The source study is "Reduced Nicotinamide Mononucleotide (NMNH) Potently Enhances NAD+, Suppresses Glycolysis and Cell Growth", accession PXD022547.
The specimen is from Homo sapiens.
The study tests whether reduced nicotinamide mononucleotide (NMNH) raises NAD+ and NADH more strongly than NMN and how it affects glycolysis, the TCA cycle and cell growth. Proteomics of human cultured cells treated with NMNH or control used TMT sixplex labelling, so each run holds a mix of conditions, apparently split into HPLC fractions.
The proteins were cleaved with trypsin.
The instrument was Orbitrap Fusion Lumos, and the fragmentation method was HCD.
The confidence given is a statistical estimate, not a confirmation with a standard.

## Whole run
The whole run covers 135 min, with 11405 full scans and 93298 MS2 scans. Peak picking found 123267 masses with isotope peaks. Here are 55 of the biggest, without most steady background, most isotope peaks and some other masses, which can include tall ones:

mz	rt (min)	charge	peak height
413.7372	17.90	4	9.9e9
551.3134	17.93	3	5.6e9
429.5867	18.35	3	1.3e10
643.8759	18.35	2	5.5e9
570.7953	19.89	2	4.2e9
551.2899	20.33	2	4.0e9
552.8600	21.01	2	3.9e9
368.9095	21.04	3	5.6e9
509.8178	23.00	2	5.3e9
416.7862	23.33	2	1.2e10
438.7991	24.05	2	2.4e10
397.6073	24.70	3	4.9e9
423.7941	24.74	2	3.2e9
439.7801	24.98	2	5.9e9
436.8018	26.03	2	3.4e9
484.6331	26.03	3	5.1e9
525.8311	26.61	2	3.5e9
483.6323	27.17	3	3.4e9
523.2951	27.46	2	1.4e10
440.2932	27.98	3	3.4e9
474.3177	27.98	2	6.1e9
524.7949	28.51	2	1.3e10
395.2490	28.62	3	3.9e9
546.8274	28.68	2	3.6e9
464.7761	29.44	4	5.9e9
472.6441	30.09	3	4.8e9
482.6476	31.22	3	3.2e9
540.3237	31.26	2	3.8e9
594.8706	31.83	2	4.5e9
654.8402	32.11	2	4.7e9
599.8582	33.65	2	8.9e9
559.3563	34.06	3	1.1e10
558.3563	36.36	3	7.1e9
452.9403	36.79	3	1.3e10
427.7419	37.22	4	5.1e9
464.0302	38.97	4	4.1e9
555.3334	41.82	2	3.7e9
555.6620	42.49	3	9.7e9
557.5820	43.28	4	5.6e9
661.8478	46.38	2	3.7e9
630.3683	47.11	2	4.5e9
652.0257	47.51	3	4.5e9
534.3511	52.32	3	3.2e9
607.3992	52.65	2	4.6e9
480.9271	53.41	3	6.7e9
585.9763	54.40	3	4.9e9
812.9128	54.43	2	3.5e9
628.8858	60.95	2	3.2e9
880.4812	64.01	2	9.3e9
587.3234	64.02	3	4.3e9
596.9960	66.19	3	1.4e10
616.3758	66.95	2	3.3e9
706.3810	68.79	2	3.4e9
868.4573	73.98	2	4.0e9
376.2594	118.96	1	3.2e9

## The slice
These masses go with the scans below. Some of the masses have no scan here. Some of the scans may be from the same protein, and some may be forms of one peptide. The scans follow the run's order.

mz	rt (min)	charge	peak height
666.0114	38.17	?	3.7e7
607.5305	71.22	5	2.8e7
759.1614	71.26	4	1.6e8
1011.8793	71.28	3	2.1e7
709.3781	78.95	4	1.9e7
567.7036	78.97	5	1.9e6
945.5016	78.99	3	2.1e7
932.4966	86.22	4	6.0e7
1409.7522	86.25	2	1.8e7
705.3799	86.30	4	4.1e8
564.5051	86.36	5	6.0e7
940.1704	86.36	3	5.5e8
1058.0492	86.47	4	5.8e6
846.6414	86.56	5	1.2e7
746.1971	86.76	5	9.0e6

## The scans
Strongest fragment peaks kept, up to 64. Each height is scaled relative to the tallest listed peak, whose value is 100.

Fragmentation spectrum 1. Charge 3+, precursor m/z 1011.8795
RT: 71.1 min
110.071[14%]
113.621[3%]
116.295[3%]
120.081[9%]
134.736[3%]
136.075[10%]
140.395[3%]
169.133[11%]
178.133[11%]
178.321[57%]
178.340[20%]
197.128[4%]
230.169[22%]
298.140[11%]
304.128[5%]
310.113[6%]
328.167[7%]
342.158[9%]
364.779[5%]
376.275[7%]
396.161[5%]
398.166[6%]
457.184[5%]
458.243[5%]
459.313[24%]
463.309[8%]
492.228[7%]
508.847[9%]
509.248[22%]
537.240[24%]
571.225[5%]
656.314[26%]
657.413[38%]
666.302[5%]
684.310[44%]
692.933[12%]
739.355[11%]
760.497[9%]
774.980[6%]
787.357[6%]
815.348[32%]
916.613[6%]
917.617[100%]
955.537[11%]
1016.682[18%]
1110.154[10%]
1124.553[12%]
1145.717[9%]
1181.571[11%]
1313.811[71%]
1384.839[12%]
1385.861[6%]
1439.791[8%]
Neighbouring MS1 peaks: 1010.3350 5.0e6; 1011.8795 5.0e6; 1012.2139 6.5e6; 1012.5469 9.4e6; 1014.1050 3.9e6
Peptide: LNDGHFMPVLGFGTYAPAEVPK(tmt)SK(tmt)
Confidence: 99%
Ion assignments:
| m/z | ion |
|---|---|
| 110.071 | imm H |
| 120.081 | imm F |
| 136.075 | imm Y |
| 169.133 | internal PV-CO |
| 197.128 | internal PV |
| 230.169 | cleaved tag |
| 298.140 | internal PAE |
| 310.113 | internal DGH |
| 328.167 | internal MPV |
| 342.158 | internal GHF |
| 376.275 | y1 |
| 457.184 | internal DGHF |
| 459.313 | y4++ |
| 463.309 | y2 |
| 508.847 | y5++ |
| 509.248 | a5 |
| 537.240 | b5 |
| 656.314 | b12-NH3++ |
| 657.413 | y8++ |
| 666.302 | b6-H2O |
| 684.310 | b6 |
| 692.933 | y9++ |
| 787.357 | a7 |
| 815.348 | b7 |
| 917.617 | y4 |
| 955.537 | y14++ |
| 1016.682 | y5 |
| 1110.154 | y17++ |
| 1124.553 | b10 |
| 1145.717 | y6 |
| 1181.571 | b11 |
| 1313.811 | y8 |
| 1384.839 | y9 |

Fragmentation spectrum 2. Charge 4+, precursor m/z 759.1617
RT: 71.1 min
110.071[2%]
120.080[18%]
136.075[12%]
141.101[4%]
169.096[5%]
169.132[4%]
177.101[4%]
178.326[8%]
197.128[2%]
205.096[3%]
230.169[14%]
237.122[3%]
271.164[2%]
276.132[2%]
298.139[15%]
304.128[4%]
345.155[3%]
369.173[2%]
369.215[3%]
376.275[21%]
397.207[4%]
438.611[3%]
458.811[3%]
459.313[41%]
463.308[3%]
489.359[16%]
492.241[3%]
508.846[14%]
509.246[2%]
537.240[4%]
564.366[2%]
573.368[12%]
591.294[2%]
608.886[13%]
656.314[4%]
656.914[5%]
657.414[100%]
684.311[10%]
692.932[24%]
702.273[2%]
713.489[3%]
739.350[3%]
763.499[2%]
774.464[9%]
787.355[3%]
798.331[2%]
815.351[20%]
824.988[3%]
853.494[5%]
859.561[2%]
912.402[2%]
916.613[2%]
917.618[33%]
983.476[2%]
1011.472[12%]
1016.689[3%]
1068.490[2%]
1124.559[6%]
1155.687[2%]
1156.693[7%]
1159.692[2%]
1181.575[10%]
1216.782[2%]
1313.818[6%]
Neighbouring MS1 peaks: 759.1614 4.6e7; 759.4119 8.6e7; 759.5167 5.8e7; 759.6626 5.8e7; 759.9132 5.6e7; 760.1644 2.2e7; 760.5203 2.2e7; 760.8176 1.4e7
The same neutral mass as scan 1, in a different charge state and at about the same time. Shared peaks include scan 1's y2, y4, y4++, y5, y5++, y8, y8++ and y9++.
Peptide: LNDGHFMPVLGFGTYAPAEVPK(tmt)SK(tmt)
Confidence: 99%
Ion assignments:
| m/z | ion |
|---|---|
| 110.071 | imm H |
| 120.080 | imm F |
| 136.075 | imm Y |
| 141.101 | internal AP-CO |
| 169.096 | internal AP |
| 169.132 | internal PV-CO |
| 177.101 | internal GF-CO |
| 197.128 | internal PV |
| 205.096 | internal GF |
| 230.169 | cleaved tag |
| 298.139 | internal PAE |
| 376.275 | y1 |
| 397.207 | internal PAEV |
| 438.611 | y8+++ |
| 459.313 | y4++ |
| 463.308 | y2 |
| 508.846 | y5++ |
| 509.246 | a5 |
| 537.240 | b5 |
| 564.366 | y6-H2O++ |
| 573.368 | y6++ |
| 591.294 | b11++ |
| 608.886 | y7++ |
| 656.314 | b12-NH3++ |
| 657.414 | y8++ |
| 684.311 | b6 |
| 692.932 | y9++ |
| 774.464 | y10++ |
| 787.355 | a7 |
| 798.331 | b7-NH3 |
| 815.351 | b7 |
| 824.988 | y11++ |
| 853.494 | y12++ |
| 912.402 | b8 |
| 917.618 | y4 |
| 983.476 | a9 |
| 1011.472 | b9 |
| 1016.689 | y5 |
| 1124.559 | b10 |
| 1181.575 | b11 |
| 1313.818 | y8 |

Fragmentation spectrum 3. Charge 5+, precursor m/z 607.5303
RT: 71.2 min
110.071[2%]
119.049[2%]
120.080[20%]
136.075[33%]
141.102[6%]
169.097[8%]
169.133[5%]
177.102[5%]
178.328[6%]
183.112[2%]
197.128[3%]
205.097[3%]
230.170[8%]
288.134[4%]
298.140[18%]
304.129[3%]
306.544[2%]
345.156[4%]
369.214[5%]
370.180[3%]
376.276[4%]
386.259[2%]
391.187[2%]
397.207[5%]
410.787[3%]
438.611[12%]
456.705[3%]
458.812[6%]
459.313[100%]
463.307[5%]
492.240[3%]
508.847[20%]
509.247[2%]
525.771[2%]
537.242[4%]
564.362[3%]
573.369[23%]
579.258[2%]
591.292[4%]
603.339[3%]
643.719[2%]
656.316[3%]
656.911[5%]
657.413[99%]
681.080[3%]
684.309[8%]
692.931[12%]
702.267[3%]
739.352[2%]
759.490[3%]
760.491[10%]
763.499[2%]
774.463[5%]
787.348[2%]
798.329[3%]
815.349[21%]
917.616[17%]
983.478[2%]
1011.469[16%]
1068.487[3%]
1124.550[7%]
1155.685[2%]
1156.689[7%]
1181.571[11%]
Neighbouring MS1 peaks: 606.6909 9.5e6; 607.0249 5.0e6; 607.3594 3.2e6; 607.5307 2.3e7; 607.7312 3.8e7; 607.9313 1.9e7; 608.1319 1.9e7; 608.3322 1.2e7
Same neutral mass as scan 1, in a different charge state and at about the same time. The peaks in common include that scan's b11, y1, y2, y4, y4++, y5++, y8++ and y9++.
Peptide: LNDGHFMPVLGFGTYAPAEVPK(tmt)SK(tmt)
Confidence: 99%
Ion assignments:
| m/z | ion |
|---|---|
| 110.071 | imm H |
| 120.080 | imm F |
| 136.075 | imm Y |
| 141.102 | internal AP-CO |
| 169.097 | internal AP |
| 169.133 | internal PV-CO |
| 177.102 | internal GF-CO |
| 197.128 | internal PV |
| 205.097 | internal GF |
| 230.170 | cleaved tag |
| 298.140 | internal PAE |
| 306.544 | y4+++ |
| 376.276 | y1 |
| 397.207 | internal PAEV |
| 410.787 | y3++ |
| 438.611 | y8+++ |
| 456.705 | b8++ |
| 459.313 | y4++ |
| 463.307 | y2 |
| 508.847 | y5++ |
| 509.247 | a5 |
| 537.242 | b5 |
| 564.362 | y6-H2O++ |
| 573.369 | y6++ |
| 591.292 | b11++ |
| 656.316 | b12-NH3++ |
| 657.413 | y8++ |
| 684.309 | b6 |
| 692.931 | y9++ |
| 774.463 | y10++ |
| 798.329 | b7-NH3 |
| 815.349 | b7 |
| 917.616 | y4 |
| 983.478 | a9 |
| 1011.469 | b9 |
| 1124.550 | b10 |
| 1181.571 | b11 |

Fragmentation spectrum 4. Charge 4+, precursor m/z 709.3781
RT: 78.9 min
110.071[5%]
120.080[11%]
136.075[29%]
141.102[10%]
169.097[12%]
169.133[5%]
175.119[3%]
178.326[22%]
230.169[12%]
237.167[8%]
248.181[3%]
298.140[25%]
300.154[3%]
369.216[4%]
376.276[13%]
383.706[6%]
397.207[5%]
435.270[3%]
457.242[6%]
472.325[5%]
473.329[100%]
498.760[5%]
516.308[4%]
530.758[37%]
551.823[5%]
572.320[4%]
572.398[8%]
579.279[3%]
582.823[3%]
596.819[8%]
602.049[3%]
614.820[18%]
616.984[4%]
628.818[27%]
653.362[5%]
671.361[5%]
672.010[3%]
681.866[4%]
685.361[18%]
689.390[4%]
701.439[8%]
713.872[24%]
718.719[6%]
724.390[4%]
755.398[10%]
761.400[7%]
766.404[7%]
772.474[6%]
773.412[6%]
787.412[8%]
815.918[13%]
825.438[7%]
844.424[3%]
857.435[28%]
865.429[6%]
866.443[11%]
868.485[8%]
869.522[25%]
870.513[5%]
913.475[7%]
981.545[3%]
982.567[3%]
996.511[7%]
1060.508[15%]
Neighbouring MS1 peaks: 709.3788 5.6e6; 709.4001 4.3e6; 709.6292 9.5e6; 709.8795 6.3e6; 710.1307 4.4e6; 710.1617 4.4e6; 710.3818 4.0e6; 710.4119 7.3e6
Peptide: (tmt)-LNDGHFM(ox)PVLGFGTYAPAEVPK(tmt)
Confidence: 99%
Ion assignments:
| m/z | ion |
|---|---|
| 110.071 | imm H |
| 120.080 | imm F |
| 136.075 | imm Y |
| 141.102 | internal AP-CO |
| 169.097 | internal AP |
| 230.169 | cleaved tag |
| 237.167 | y2++ |
| 298.140 | internal PAE |
| 300.154 | internal AEV |
| 376.276 | y1 |
| 383.706 | b5++ |
| 397.207 | internal PAEV |
| 435.270 | y6++ |
| 457.242 | b6++ |
| 473.329 | y2 |
| 530.758 | b7++ |
| 572.320 | b3 |
| 572.398 | y3 |
| 579.279 | b8++ |
| 628.818 | b9++ |
| 685.361 | b10++ |
| 701.439 | y4 |
| 713.872 | b11++ |
| 724.390 | y12-H2O++ |
| 766.404 | b5 |
| 772.474 | y5 |
| 787.412 | b12++ |
| 815.918 | b13++ |
| 857.435 | b14-H2O++ |
| 866.443 | b14++ |
| 869.522 | y6 |
| 913.475 | b6 |
| 996.511 | b7-CH4SO |
| 1060.508 | b7 |

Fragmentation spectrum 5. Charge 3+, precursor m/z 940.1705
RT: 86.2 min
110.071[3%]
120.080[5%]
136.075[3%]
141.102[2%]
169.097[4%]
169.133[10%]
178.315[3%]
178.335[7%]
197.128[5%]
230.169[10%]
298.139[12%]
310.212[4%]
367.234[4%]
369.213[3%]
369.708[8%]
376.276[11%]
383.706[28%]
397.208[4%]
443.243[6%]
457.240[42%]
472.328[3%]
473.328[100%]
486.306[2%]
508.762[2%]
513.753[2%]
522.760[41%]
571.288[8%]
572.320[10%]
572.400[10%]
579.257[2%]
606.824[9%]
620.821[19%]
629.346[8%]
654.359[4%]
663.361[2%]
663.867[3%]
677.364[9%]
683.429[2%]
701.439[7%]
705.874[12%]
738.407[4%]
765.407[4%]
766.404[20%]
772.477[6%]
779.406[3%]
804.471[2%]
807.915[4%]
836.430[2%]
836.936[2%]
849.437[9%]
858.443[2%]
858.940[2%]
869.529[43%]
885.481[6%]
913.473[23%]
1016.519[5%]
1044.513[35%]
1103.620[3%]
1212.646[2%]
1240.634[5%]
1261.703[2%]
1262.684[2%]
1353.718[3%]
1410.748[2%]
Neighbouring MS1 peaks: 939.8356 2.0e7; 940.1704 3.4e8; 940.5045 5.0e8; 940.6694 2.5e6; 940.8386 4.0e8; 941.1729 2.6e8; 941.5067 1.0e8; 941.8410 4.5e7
Compared with scan 4, this peptide measures about 15.99 Da lighter. Shared peaks include scan 4's b6, b6++, y1, y2, y3, y4, y5 and y6. Shifted by that mass, divided by the ion's charge: scan 4's b7 to 1044.513, b7++ to 522.760, b8++ to 571.288, b9++ to 620.821, b10++ to 677.364.
Peptide: (tmt)-LNDGHFMPVLGFGTYAPAEVPK(tmt)
Confidence: 99%
Ion assignments:
| m/z | ion |
|---|---|
| 110.071 | imm H |
| 120.080 | imm F |
| 136.075 | imm Y |
| 141.102 | internal AP-CO |
| 169.097 | internal AP |
| 169.133 | internal PV-CO |
| 197.128 | internal PV |
| 230.169 | cleaved tag |
| 298.139 | internal PAE |
| 310.212 | internal PVL |
| 367.234 | internal PVLG |
| 376.276 | y1 |
| 383.706 | b5++ |
| 397.208 | internal PAEV |
| 457.240 | b6++ |
| 473.328 | y2 |
| 513.753 | b7-H2O++ |
| 522.760 | b7++ |
| 571.288 | b8++ |
| 572.320 | b3 |
| 572.400 | y3 |
| 620.821 | b9++ |
| 629.346 | b4 |
| 677.364 | b10++ |
| 683.429 | y4-H2O |
| 701.439 | y4 |
| 705.874 | b11++ |
| 738.407 | a5 |
| 766.404 | b5 |
| 772.477 | y5 |
| 779.406 | b12++ |
| 807.915 | b13++ |
| 849.437 | b14-H2O++ |
| 858.443 | b14++ |
| 858.940 | b14++ isotope |
| 869.529 | y6 |
| 885.481 | a6 |
| 913.473 | b6 |
| 1016.519 | a7 |
| 1044.513 | b7 |
| 1103.620 | y8 |
| 1212.646 | a9 |
| 1240.634 | b9 |
| 1261.703 | y10 |
| 1353.718 | b10 |
| 1410.748 | b11 |

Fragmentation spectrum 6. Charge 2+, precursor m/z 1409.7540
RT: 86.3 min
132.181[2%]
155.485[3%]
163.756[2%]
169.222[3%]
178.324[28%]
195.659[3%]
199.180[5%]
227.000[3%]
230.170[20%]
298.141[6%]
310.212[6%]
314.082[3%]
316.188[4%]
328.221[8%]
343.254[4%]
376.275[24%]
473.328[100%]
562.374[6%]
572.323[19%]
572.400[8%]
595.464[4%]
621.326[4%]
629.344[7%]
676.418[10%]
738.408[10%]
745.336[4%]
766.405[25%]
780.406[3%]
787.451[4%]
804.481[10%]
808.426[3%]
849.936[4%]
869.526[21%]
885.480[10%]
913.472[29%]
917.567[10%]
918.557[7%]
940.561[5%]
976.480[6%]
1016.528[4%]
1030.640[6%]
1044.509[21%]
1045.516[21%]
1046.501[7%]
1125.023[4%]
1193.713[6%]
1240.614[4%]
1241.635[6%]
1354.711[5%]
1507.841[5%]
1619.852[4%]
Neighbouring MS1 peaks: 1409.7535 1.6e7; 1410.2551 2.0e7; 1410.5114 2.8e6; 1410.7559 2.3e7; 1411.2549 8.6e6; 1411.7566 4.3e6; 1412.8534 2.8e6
The same neutral mass as scan 5, at another charge and at about the same time. Shared peaks include scan 5's b4, b5, b6, b7, y1, y2, y3 and y6.
Peptide: (tmt)-LNDGHFMPVLGFGTYAPAEVPK(tmt)
Confidence: 99%
Ion assignments:
| m/z | ion |
|---|---|
| 230.170 | cleaved tag |
| 298.141 | internal PAE |
| 310.212 | internal PVL |
| 343.254 | b1 |
| 376.275 | y1 |
| 473.328 | y2 |
| 572.323 | b3 |
| 572.400 | y3 |
| 629.344 | b4 |
| 738.408 | a5 |
| 766.405 | b5 |
| 869.526 | y6 |
| 885.480 | a6 |
| 913.472 | b6 |
| 940.561 | y7 |
| 1044.509 | b7 |
| 1045.516 | b7 isotope |

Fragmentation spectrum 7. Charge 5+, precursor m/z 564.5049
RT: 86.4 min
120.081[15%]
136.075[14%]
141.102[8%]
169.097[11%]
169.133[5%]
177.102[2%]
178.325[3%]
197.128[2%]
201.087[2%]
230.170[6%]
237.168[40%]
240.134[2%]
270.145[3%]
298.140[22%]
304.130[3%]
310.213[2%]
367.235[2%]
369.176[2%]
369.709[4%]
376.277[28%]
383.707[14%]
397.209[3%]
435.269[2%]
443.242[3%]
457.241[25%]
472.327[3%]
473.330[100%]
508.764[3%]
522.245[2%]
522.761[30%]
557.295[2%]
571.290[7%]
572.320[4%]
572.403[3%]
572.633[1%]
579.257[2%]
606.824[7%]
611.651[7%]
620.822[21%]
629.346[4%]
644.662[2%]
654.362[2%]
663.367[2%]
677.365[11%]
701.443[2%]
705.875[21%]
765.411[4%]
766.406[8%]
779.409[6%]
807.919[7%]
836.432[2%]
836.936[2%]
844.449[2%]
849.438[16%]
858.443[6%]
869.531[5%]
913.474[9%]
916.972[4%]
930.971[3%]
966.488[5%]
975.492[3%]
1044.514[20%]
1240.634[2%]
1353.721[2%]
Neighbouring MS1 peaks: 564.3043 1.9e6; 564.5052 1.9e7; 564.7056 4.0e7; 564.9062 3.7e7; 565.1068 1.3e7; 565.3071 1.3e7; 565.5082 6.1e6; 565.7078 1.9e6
The same neutral mass as scan 5, at another charge and at about the same time. Recurring here: that scan's b12++, b13++, b14++, y1, y2, y3, y4 and y6.
Peptide: (tmt)-LNDGHFMPVLGFGTYAPAEVPK(tmt)
Confidence: 99%
Ion assignments:
| m/z | ion |
|---|---|
| 120.081 | imm F |
| 136.075 | imm Y |
| 141.102 | internal AP-CO |
| 169.097 | internal AP |
| 169.133 | internal PV-CO |
| 197.128 | internal PV |
| 201.087 | internal AE |
| 230.170 | cleaved tag |
| 237.168 | y2++ |
| 240.134 | internal APA |
| 298.140 | internal PAE |
| 310.213 | internal PVL |
| 367.235 | internal PVLG |
| 369.176 | internal APAE |
| 376.277 | y1 |
| 383.707 | b5++ |
| 397.209 | internal PAEV |
| 435.269 | y6++ |
| 457.241 | b6++ |
| 473.330 | y2 |
| 522.761 | b7++ |
| 571.290 | b8++ |
| 572.320 | b3 |
| 572.403 | y3 |
| 620.822 | b9++ |
| 629.346 | b4 |
| 677.365 | b10++ |
| 701.443 | y4 |
| 705.875 | b11++ |
| 766.406 | b5 |
| 779.409 | b12++ |
| 807.919 | b13++ |
| 849.438 | b14-H2O++ |
| 858.443 | b14++ |
| 869.531 | y6 |
| 913.474 | b6 |
| 930.971 | b15-H2O++ |
| 966.488 | b16-H2O++ |
| 975.492 | b16++ |
| 1044.514 | b7 |
| 1240.634 | b9 |
| 1353.721 | b10 |

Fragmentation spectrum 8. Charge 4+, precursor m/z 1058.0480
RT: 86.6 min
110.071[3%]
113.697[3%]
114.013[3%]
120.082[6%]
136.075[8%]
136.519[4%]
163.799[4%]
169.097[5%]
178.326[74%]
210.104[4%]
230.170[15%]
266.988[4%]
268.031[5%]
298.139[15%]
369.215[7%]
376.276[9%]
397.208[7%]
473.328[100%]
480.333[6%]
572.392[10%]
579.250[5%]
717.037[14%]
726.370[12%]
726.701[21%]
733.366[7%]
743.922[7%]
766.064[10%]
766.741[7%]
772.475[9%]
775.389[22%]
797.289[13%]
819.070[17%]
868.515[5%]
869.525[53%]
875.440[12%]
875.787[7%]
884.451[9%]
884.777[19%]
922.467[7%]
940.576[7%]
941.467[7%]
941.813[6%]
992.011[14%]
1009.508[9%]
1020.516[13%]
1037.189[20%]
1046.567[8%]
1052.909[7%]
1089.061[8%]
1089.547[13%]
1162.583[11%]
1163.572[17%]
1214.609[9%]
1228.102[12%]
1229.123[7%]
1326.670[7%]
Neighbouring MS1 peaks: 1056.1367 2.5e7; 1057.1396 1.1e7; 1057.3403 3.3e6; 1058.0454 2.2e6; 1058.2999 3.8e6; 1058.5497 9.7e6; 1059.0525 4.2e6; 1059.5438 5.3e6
Relative to scan 6, this peptide measures about 1410.67 Da heavier. Recurring here: that scan's y1, y2, y3, y6 and y7.
Peptide: (ac)-MDSK(tmt)YQC(cam)VK(tmt)LNDGHFMPVLGFGTYAPAEVPK(tmt)
Confidence: 90%
Ion assignments:
| m/z | ion |
|---|---|
| 110.071 | imm H |
| 120.082 | imm F |
| 136.075 | imm Y |
| 169.097 | internal AP |
| 230.170 | cleaved tag |
| 298.139 | internal PAE |
| 376.276 | y1 |
| 397.208 | internal PAEV |
| 473.328 | y2 |
| 572.392 | y3 |
| 726.370 | b14+++ |
| 726.701 | b14+++ isotope |
| 733.366 | b4 |
| 772.475 | y5 |
| 775.389 | b15+++ |
| 819.070 | b16+++ |
| 869.525 | y6 |
| 884.451 | b18+++ |
| 940.576 | y7 |
| 992.011 | b12++ |
| 1020.516 | b13++ |
| 1089.061 | b14++ |
| 1162.583 | b15++ |
| 1228.102 | b16++ |

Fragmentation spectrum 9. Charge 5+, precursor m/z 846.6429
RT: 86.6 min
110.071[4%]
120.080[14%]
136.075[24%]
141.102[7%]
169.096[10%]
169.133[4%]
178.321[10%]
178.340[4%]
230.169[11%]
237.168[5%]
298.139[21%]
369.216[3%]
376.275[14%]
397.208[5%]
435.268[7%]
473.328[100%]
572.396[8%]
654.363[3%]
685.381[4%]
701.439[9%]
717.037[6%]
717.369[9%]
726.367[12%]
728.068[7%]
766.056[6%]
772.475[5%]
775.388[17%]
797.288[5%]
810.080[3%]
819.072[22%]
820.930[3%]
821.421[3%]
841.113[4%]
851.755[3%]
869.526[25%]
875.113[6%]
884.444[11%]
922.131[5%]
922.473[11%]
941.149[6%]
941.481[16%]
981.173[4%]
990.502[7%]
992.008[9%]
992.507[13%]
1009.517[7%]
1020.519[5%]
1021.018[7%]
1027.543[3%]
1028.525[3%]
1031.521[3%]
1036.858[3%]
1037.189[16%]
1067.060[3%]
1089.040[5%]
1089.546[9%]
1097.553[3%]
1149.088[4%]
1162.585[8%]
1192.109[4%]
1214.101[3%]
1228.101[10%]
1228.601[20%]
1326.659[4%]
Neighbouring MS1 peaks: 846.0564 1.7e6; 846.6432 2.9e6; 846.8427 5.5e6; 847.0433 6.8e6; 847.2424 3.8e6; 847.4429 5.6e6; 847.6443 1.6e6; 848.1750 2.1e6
Same neutral mass as scan 8, at another charge and at about the same time. Recurring here: that scan's b16++, b16+++, b18+++, y1, y2, y3, y5 and y6.
Peptide: (ac)-MDSK(tmt)YQC(cam)VK(tmt)LNDGHFMPVLGFGTYAPAEVPK(tmt)
Confidence: 99%
Ion assignments:
| m/z | ion |
|---|---|
| 110.071 | imm H |
| 120.080 | imm F |
| 136.075 | imm Y |
| 141.102 | internal AP-CO |
| 169.096 | internal AP |
| 230.169 | cleaved tag |
| 237.168 | y2++ |
| 298.139 | internal PAE |
| 376.275 | y1 |
| 397.208 | internal PAEV |
| 435.268 | y6++ |
| 473.328 | y2 |
| 572.396 | y3 |
| 701.439 | y4 |
| 726.367 | b14+++ |
| 772.475 | y5 |
| 775.388 | b15+++ |
| 819.072 | b16+++ |
| 820.930 | b9++ |
| 869.526 | y6 |
| 884.444 | b18+++ |
| 922.131 | b19+++ |
| 922.473 | b19+++ isotope |
| 941.149 | b20+++ |
| 941.481 | b20+++ isotope |
| 992.008 | b12++ |
| 992.507 | b12++ isotope |
| 1020.519 | b13++ |
| 1021.018 | b13++ isotope |
| 1089.040 | b14++ |
| 1089.546 | b14++ isotope |
| 1162.585 | b15++ |
| 1228.101 | b16++ |
| 1228.601 | b16++ isotope |

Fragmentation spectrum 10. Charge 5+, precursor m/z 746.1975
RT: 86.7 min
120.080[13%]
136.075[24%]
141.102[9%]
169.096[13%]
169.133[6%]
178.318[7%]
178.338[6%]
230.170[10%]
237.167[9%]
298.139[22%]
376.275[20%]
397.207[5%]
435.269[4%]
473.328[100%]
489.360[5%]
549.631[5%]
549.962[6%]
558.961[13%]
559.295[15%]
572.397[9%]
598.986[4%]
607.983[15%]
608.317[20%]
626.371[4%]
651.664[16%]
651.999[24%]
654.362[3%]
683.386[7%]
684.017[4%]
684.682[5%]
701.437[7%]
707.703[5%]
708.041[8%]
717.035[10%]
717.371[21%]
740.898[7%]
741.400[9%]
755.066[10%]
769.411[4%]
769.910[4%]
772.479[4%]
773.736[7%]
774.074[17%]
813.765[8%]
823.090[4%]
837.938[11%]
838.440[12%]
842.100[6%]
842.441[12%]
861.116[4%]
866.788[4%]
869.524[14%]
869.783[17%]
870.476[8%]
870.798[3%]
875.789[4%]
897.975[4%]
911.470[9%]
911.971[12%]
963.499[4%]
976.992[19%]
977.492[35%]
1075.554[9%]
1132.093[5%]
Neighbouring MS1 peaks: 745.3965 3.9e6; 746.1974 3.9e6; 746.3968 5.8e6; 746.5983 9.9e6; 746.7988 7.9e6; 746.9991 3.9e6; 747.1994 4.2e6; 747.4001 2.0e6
Against scan 6, this peptide measures about 908.46 Da heavier. Recurring here: scan 6's y1, y2, y3 and y6.
Peptide: (tmt)-YQC(cam)VK(tmt)LN(deam)DGHFMPVLGFGTYAPAEVPK(tmt)
Confidence: 70%
Runners-up: (tmt)-YQ(deam)C(cam)VK(tmt)LNDGHFMPVLGFGTYAPAEVPK(tmt) (20%)
Ion assignments (best match):
| m/z | ion |
|---|---|
| 120.080 | imm F |
| 136.075 | imm Y |
| 141.102 | internal AP-CO |
| 169.096 | internal AP |
| 230.170 | cleaved tag |
| 237.167 | y2++ |
| 298.139 | internal PAE |
| 376.275 | y1 |
| 397.207 | internal PAEV |
| 435.269 | y6++ |
| 473.328 | y2 |
| 558.961 | b10+++ |
| 559.295 | b10+++ isotope |
| 572.397 | y3 |
| 607.983 | b11+++ |
| 608.317 | b11+++ isotope |
| 651.664 | b12+++ |
| 651.999 | b12+++ isotope |
| 683.386 | b7++ |
| 684.017 | b13+++ |
| 701.437 | y4 |
| 717.035 | b14+++ |
| 717.371 | b14+++ isotope |
| 740.898 | b8++ |
| 741.400 | b8++ isotope |
| 769.411 | b9++ |
| 769.910 | b9++ isotope |
| 772.479 | y5 |
| 773.736 | b16+++ |
| 774.074 | b16+++ isotope |
| 837.938 | b10++ |
| 838.440 | b10++ isotope |
| 869.524 | y6 |
| 911.470 | b11++ |
| 911.971 | b11++ isotope |
| 976.992 | b12++ |
| 977.492 | b12++ isotope |

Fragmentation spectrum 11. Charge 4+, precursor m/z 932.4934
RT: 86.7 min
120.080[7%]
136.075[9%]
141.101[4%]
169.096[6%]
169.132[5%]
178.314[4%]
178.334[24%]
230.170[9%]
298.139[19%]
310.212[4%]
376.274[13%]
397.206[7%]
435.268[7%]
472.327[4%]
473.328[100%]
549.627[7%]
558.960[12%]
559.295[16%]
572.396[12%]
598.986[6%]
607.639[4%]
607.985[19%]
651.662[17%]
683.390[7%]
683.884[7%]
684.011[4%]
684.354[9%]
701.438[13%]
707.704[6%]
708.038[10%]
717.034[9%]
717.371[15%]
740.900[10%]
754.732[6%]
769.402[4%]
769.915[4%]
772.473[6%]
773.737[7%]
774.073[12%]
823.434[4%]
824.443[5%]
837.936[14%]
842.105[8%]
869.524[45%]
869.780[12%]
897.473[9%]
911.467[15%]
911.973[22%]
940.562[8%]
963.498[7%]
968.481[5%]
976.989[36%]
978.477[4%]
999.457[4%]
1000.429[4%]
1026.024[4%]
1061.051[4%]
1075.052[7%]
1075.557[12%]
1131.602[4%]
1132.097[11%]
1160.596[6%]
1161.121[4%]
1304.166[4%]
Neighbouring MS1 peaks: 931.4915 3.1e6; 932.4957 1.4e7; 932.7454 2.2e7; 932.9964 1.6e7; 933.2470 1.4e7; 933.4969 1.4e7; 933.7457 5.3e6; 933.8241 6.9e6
Compared with scan 6, this peptide measures about 908.45 Da heavier. Shared peaks include scan 6's y1, y2, y3, y6 and y7.
Peptide: (tmt)-YQC(cam)VK(tmt)LN(deam)DGHFMPVLGFGTYAPAEVPK(tmt)
Confidence: 85%
Runners-up: (tmt)-YQ(deam)C(cam)VK(tmt)LNDGHFMPVLGFGTYAPAEVPK(tmt) (15%)
Ion assignments (best match):
| m/z | ion |
|---|---|
| 120.080 | imm F |
| 136.075 | imm Y |
| 141.101 | internal AP-CO |
| 169.096 | internal AP |
| 230.170 | cleaved tag |
| 298.139 | internal PAE |
| 310.212 | internal PVL |
| 376.274 | y1 |
| 397.206 | internal PAEV |
| 435.268 | y6++ |
| 473.328 | y2 |
| 558.960 | b10+++ |
| 559.295 | b10+++ isotope |
| 572.396 | y3 |
| 607.985 | b11+++ |
| 651.662 | b12+++ |
| 683.390 | b7++ |
| 684.011 | b13+++ |
| 701.438 | y4 |
| 717.034 | b14+++ |
| 717.371 | b14+++ isotope |
| 740.900 | b8++ |
| 754.732 | b15+++ |
| 769.402 | b9++ |
| 772.473 | y5 |
| 773.737 | b16+++ |
| 774.073 | b16+++ isotope |
| 837.936 | b10++ |
| 869.524 | y6 |
| 911.467 | b11++ |
| 911.973 | b11++ isotope |
| 940.562 | y7 |
| 968.481 | b12-NH3++ |
| 976.989 | b12++ |
| 1075.052 | b14++ |
| 1075.557 | b14++ isotope |
| 1131.602 | b15++ |
| 1132.097 | b15++ isotope |
| 1304.166 | b19-NH3++ |

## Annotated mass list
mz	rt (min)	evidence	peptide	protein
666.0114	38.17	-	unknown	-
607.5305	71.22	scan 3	LNDGHFMPVLGFGTYAPAEVPK(tmt)SK(tmt)	AKR1C1 (or a close relative)
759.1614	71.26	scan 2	LNDGHFMPVLGFGTYAPAEVPK(tmt)SK(tmt)	AKR1C1 (or a close relative)
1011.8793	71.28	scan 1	LNDGHFMPVLGFGTYAPAEVPK(tmt)SK(tmt)	AKR1C1 (or a close relative)
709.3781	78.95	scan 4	(tmt)-LNDGHFM(ox)PVLGFGTYAPAEVPK(tmt)	AKR1C1 (or a close relative)
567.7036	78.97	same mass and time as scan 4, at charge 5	(tmt)-LNDGHFM(ox)PVLGFGTYAPAEVPK(tmt)	AKR1C1 (or a close relative)
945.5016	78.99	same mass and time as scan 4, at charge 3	(tmt)-LNDGHFM(ox)PVLGFGTYAPAEVPK(tmt)	AKR1C1 (or a close relative)
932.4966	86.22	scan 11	(tmt)-YQC(cam)VK(tmt)LN(deam)DGHFMPVLGFGTYAPAEVPK(tmt) (site uncertain)	AKR1C1 (or a close relative)
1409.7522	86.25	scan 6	(tmt)-LNDGHFMPVLGFGTYAPAEVPK(tmt)	AKR1C1 (or a close relative)
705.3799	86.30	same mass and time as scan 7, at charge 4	(tmt)-LNDGHFMPVLGFGTYAPAEVPK(tmt)	AKR1C1 (or a close relative)
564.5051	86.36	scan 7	(tmt)-LNDGHFMPVLGFGTYAPAEVPK(tmt)	AKR1C1 (or a close relative)
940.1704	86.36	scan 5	(tmt)-LNDGHFMPVLGFGTYAPAEVPK(tmt)	AKR1C1 (or a close relative)
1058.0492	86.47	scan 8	(ac)-MDSK(tmt)YQC(cam)VK(tmt)LNDGHFMPVLGFGTYAPAEVPK(tmt)	AKR1C1 (or a close relative)
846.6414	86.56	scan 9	(ac)-MDSK(tmt)YQC(cam)VK(tmt)LNDGHFMPVLGFGTYAPAEVPK(tmt)	AKR1C1 (or a close relative)
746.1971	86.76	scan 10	(tmt)-YQC(cam)VK(tmt)LN(deam)DGHFMPVLGFGTYAPAEVPK(tmt) (site uncertain)	AKR1C1 (or a close relative)

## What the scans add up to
- Scans 1, 2, 3, 4, 5, 6, 7, 8, 9, 10 and 11: 4 peptides of Aldo-keto reductase family 1 member C1 (AKR1C1, Q04828). These scans cover residues 1-33 of its 323 residues. Each could also come from a close relative.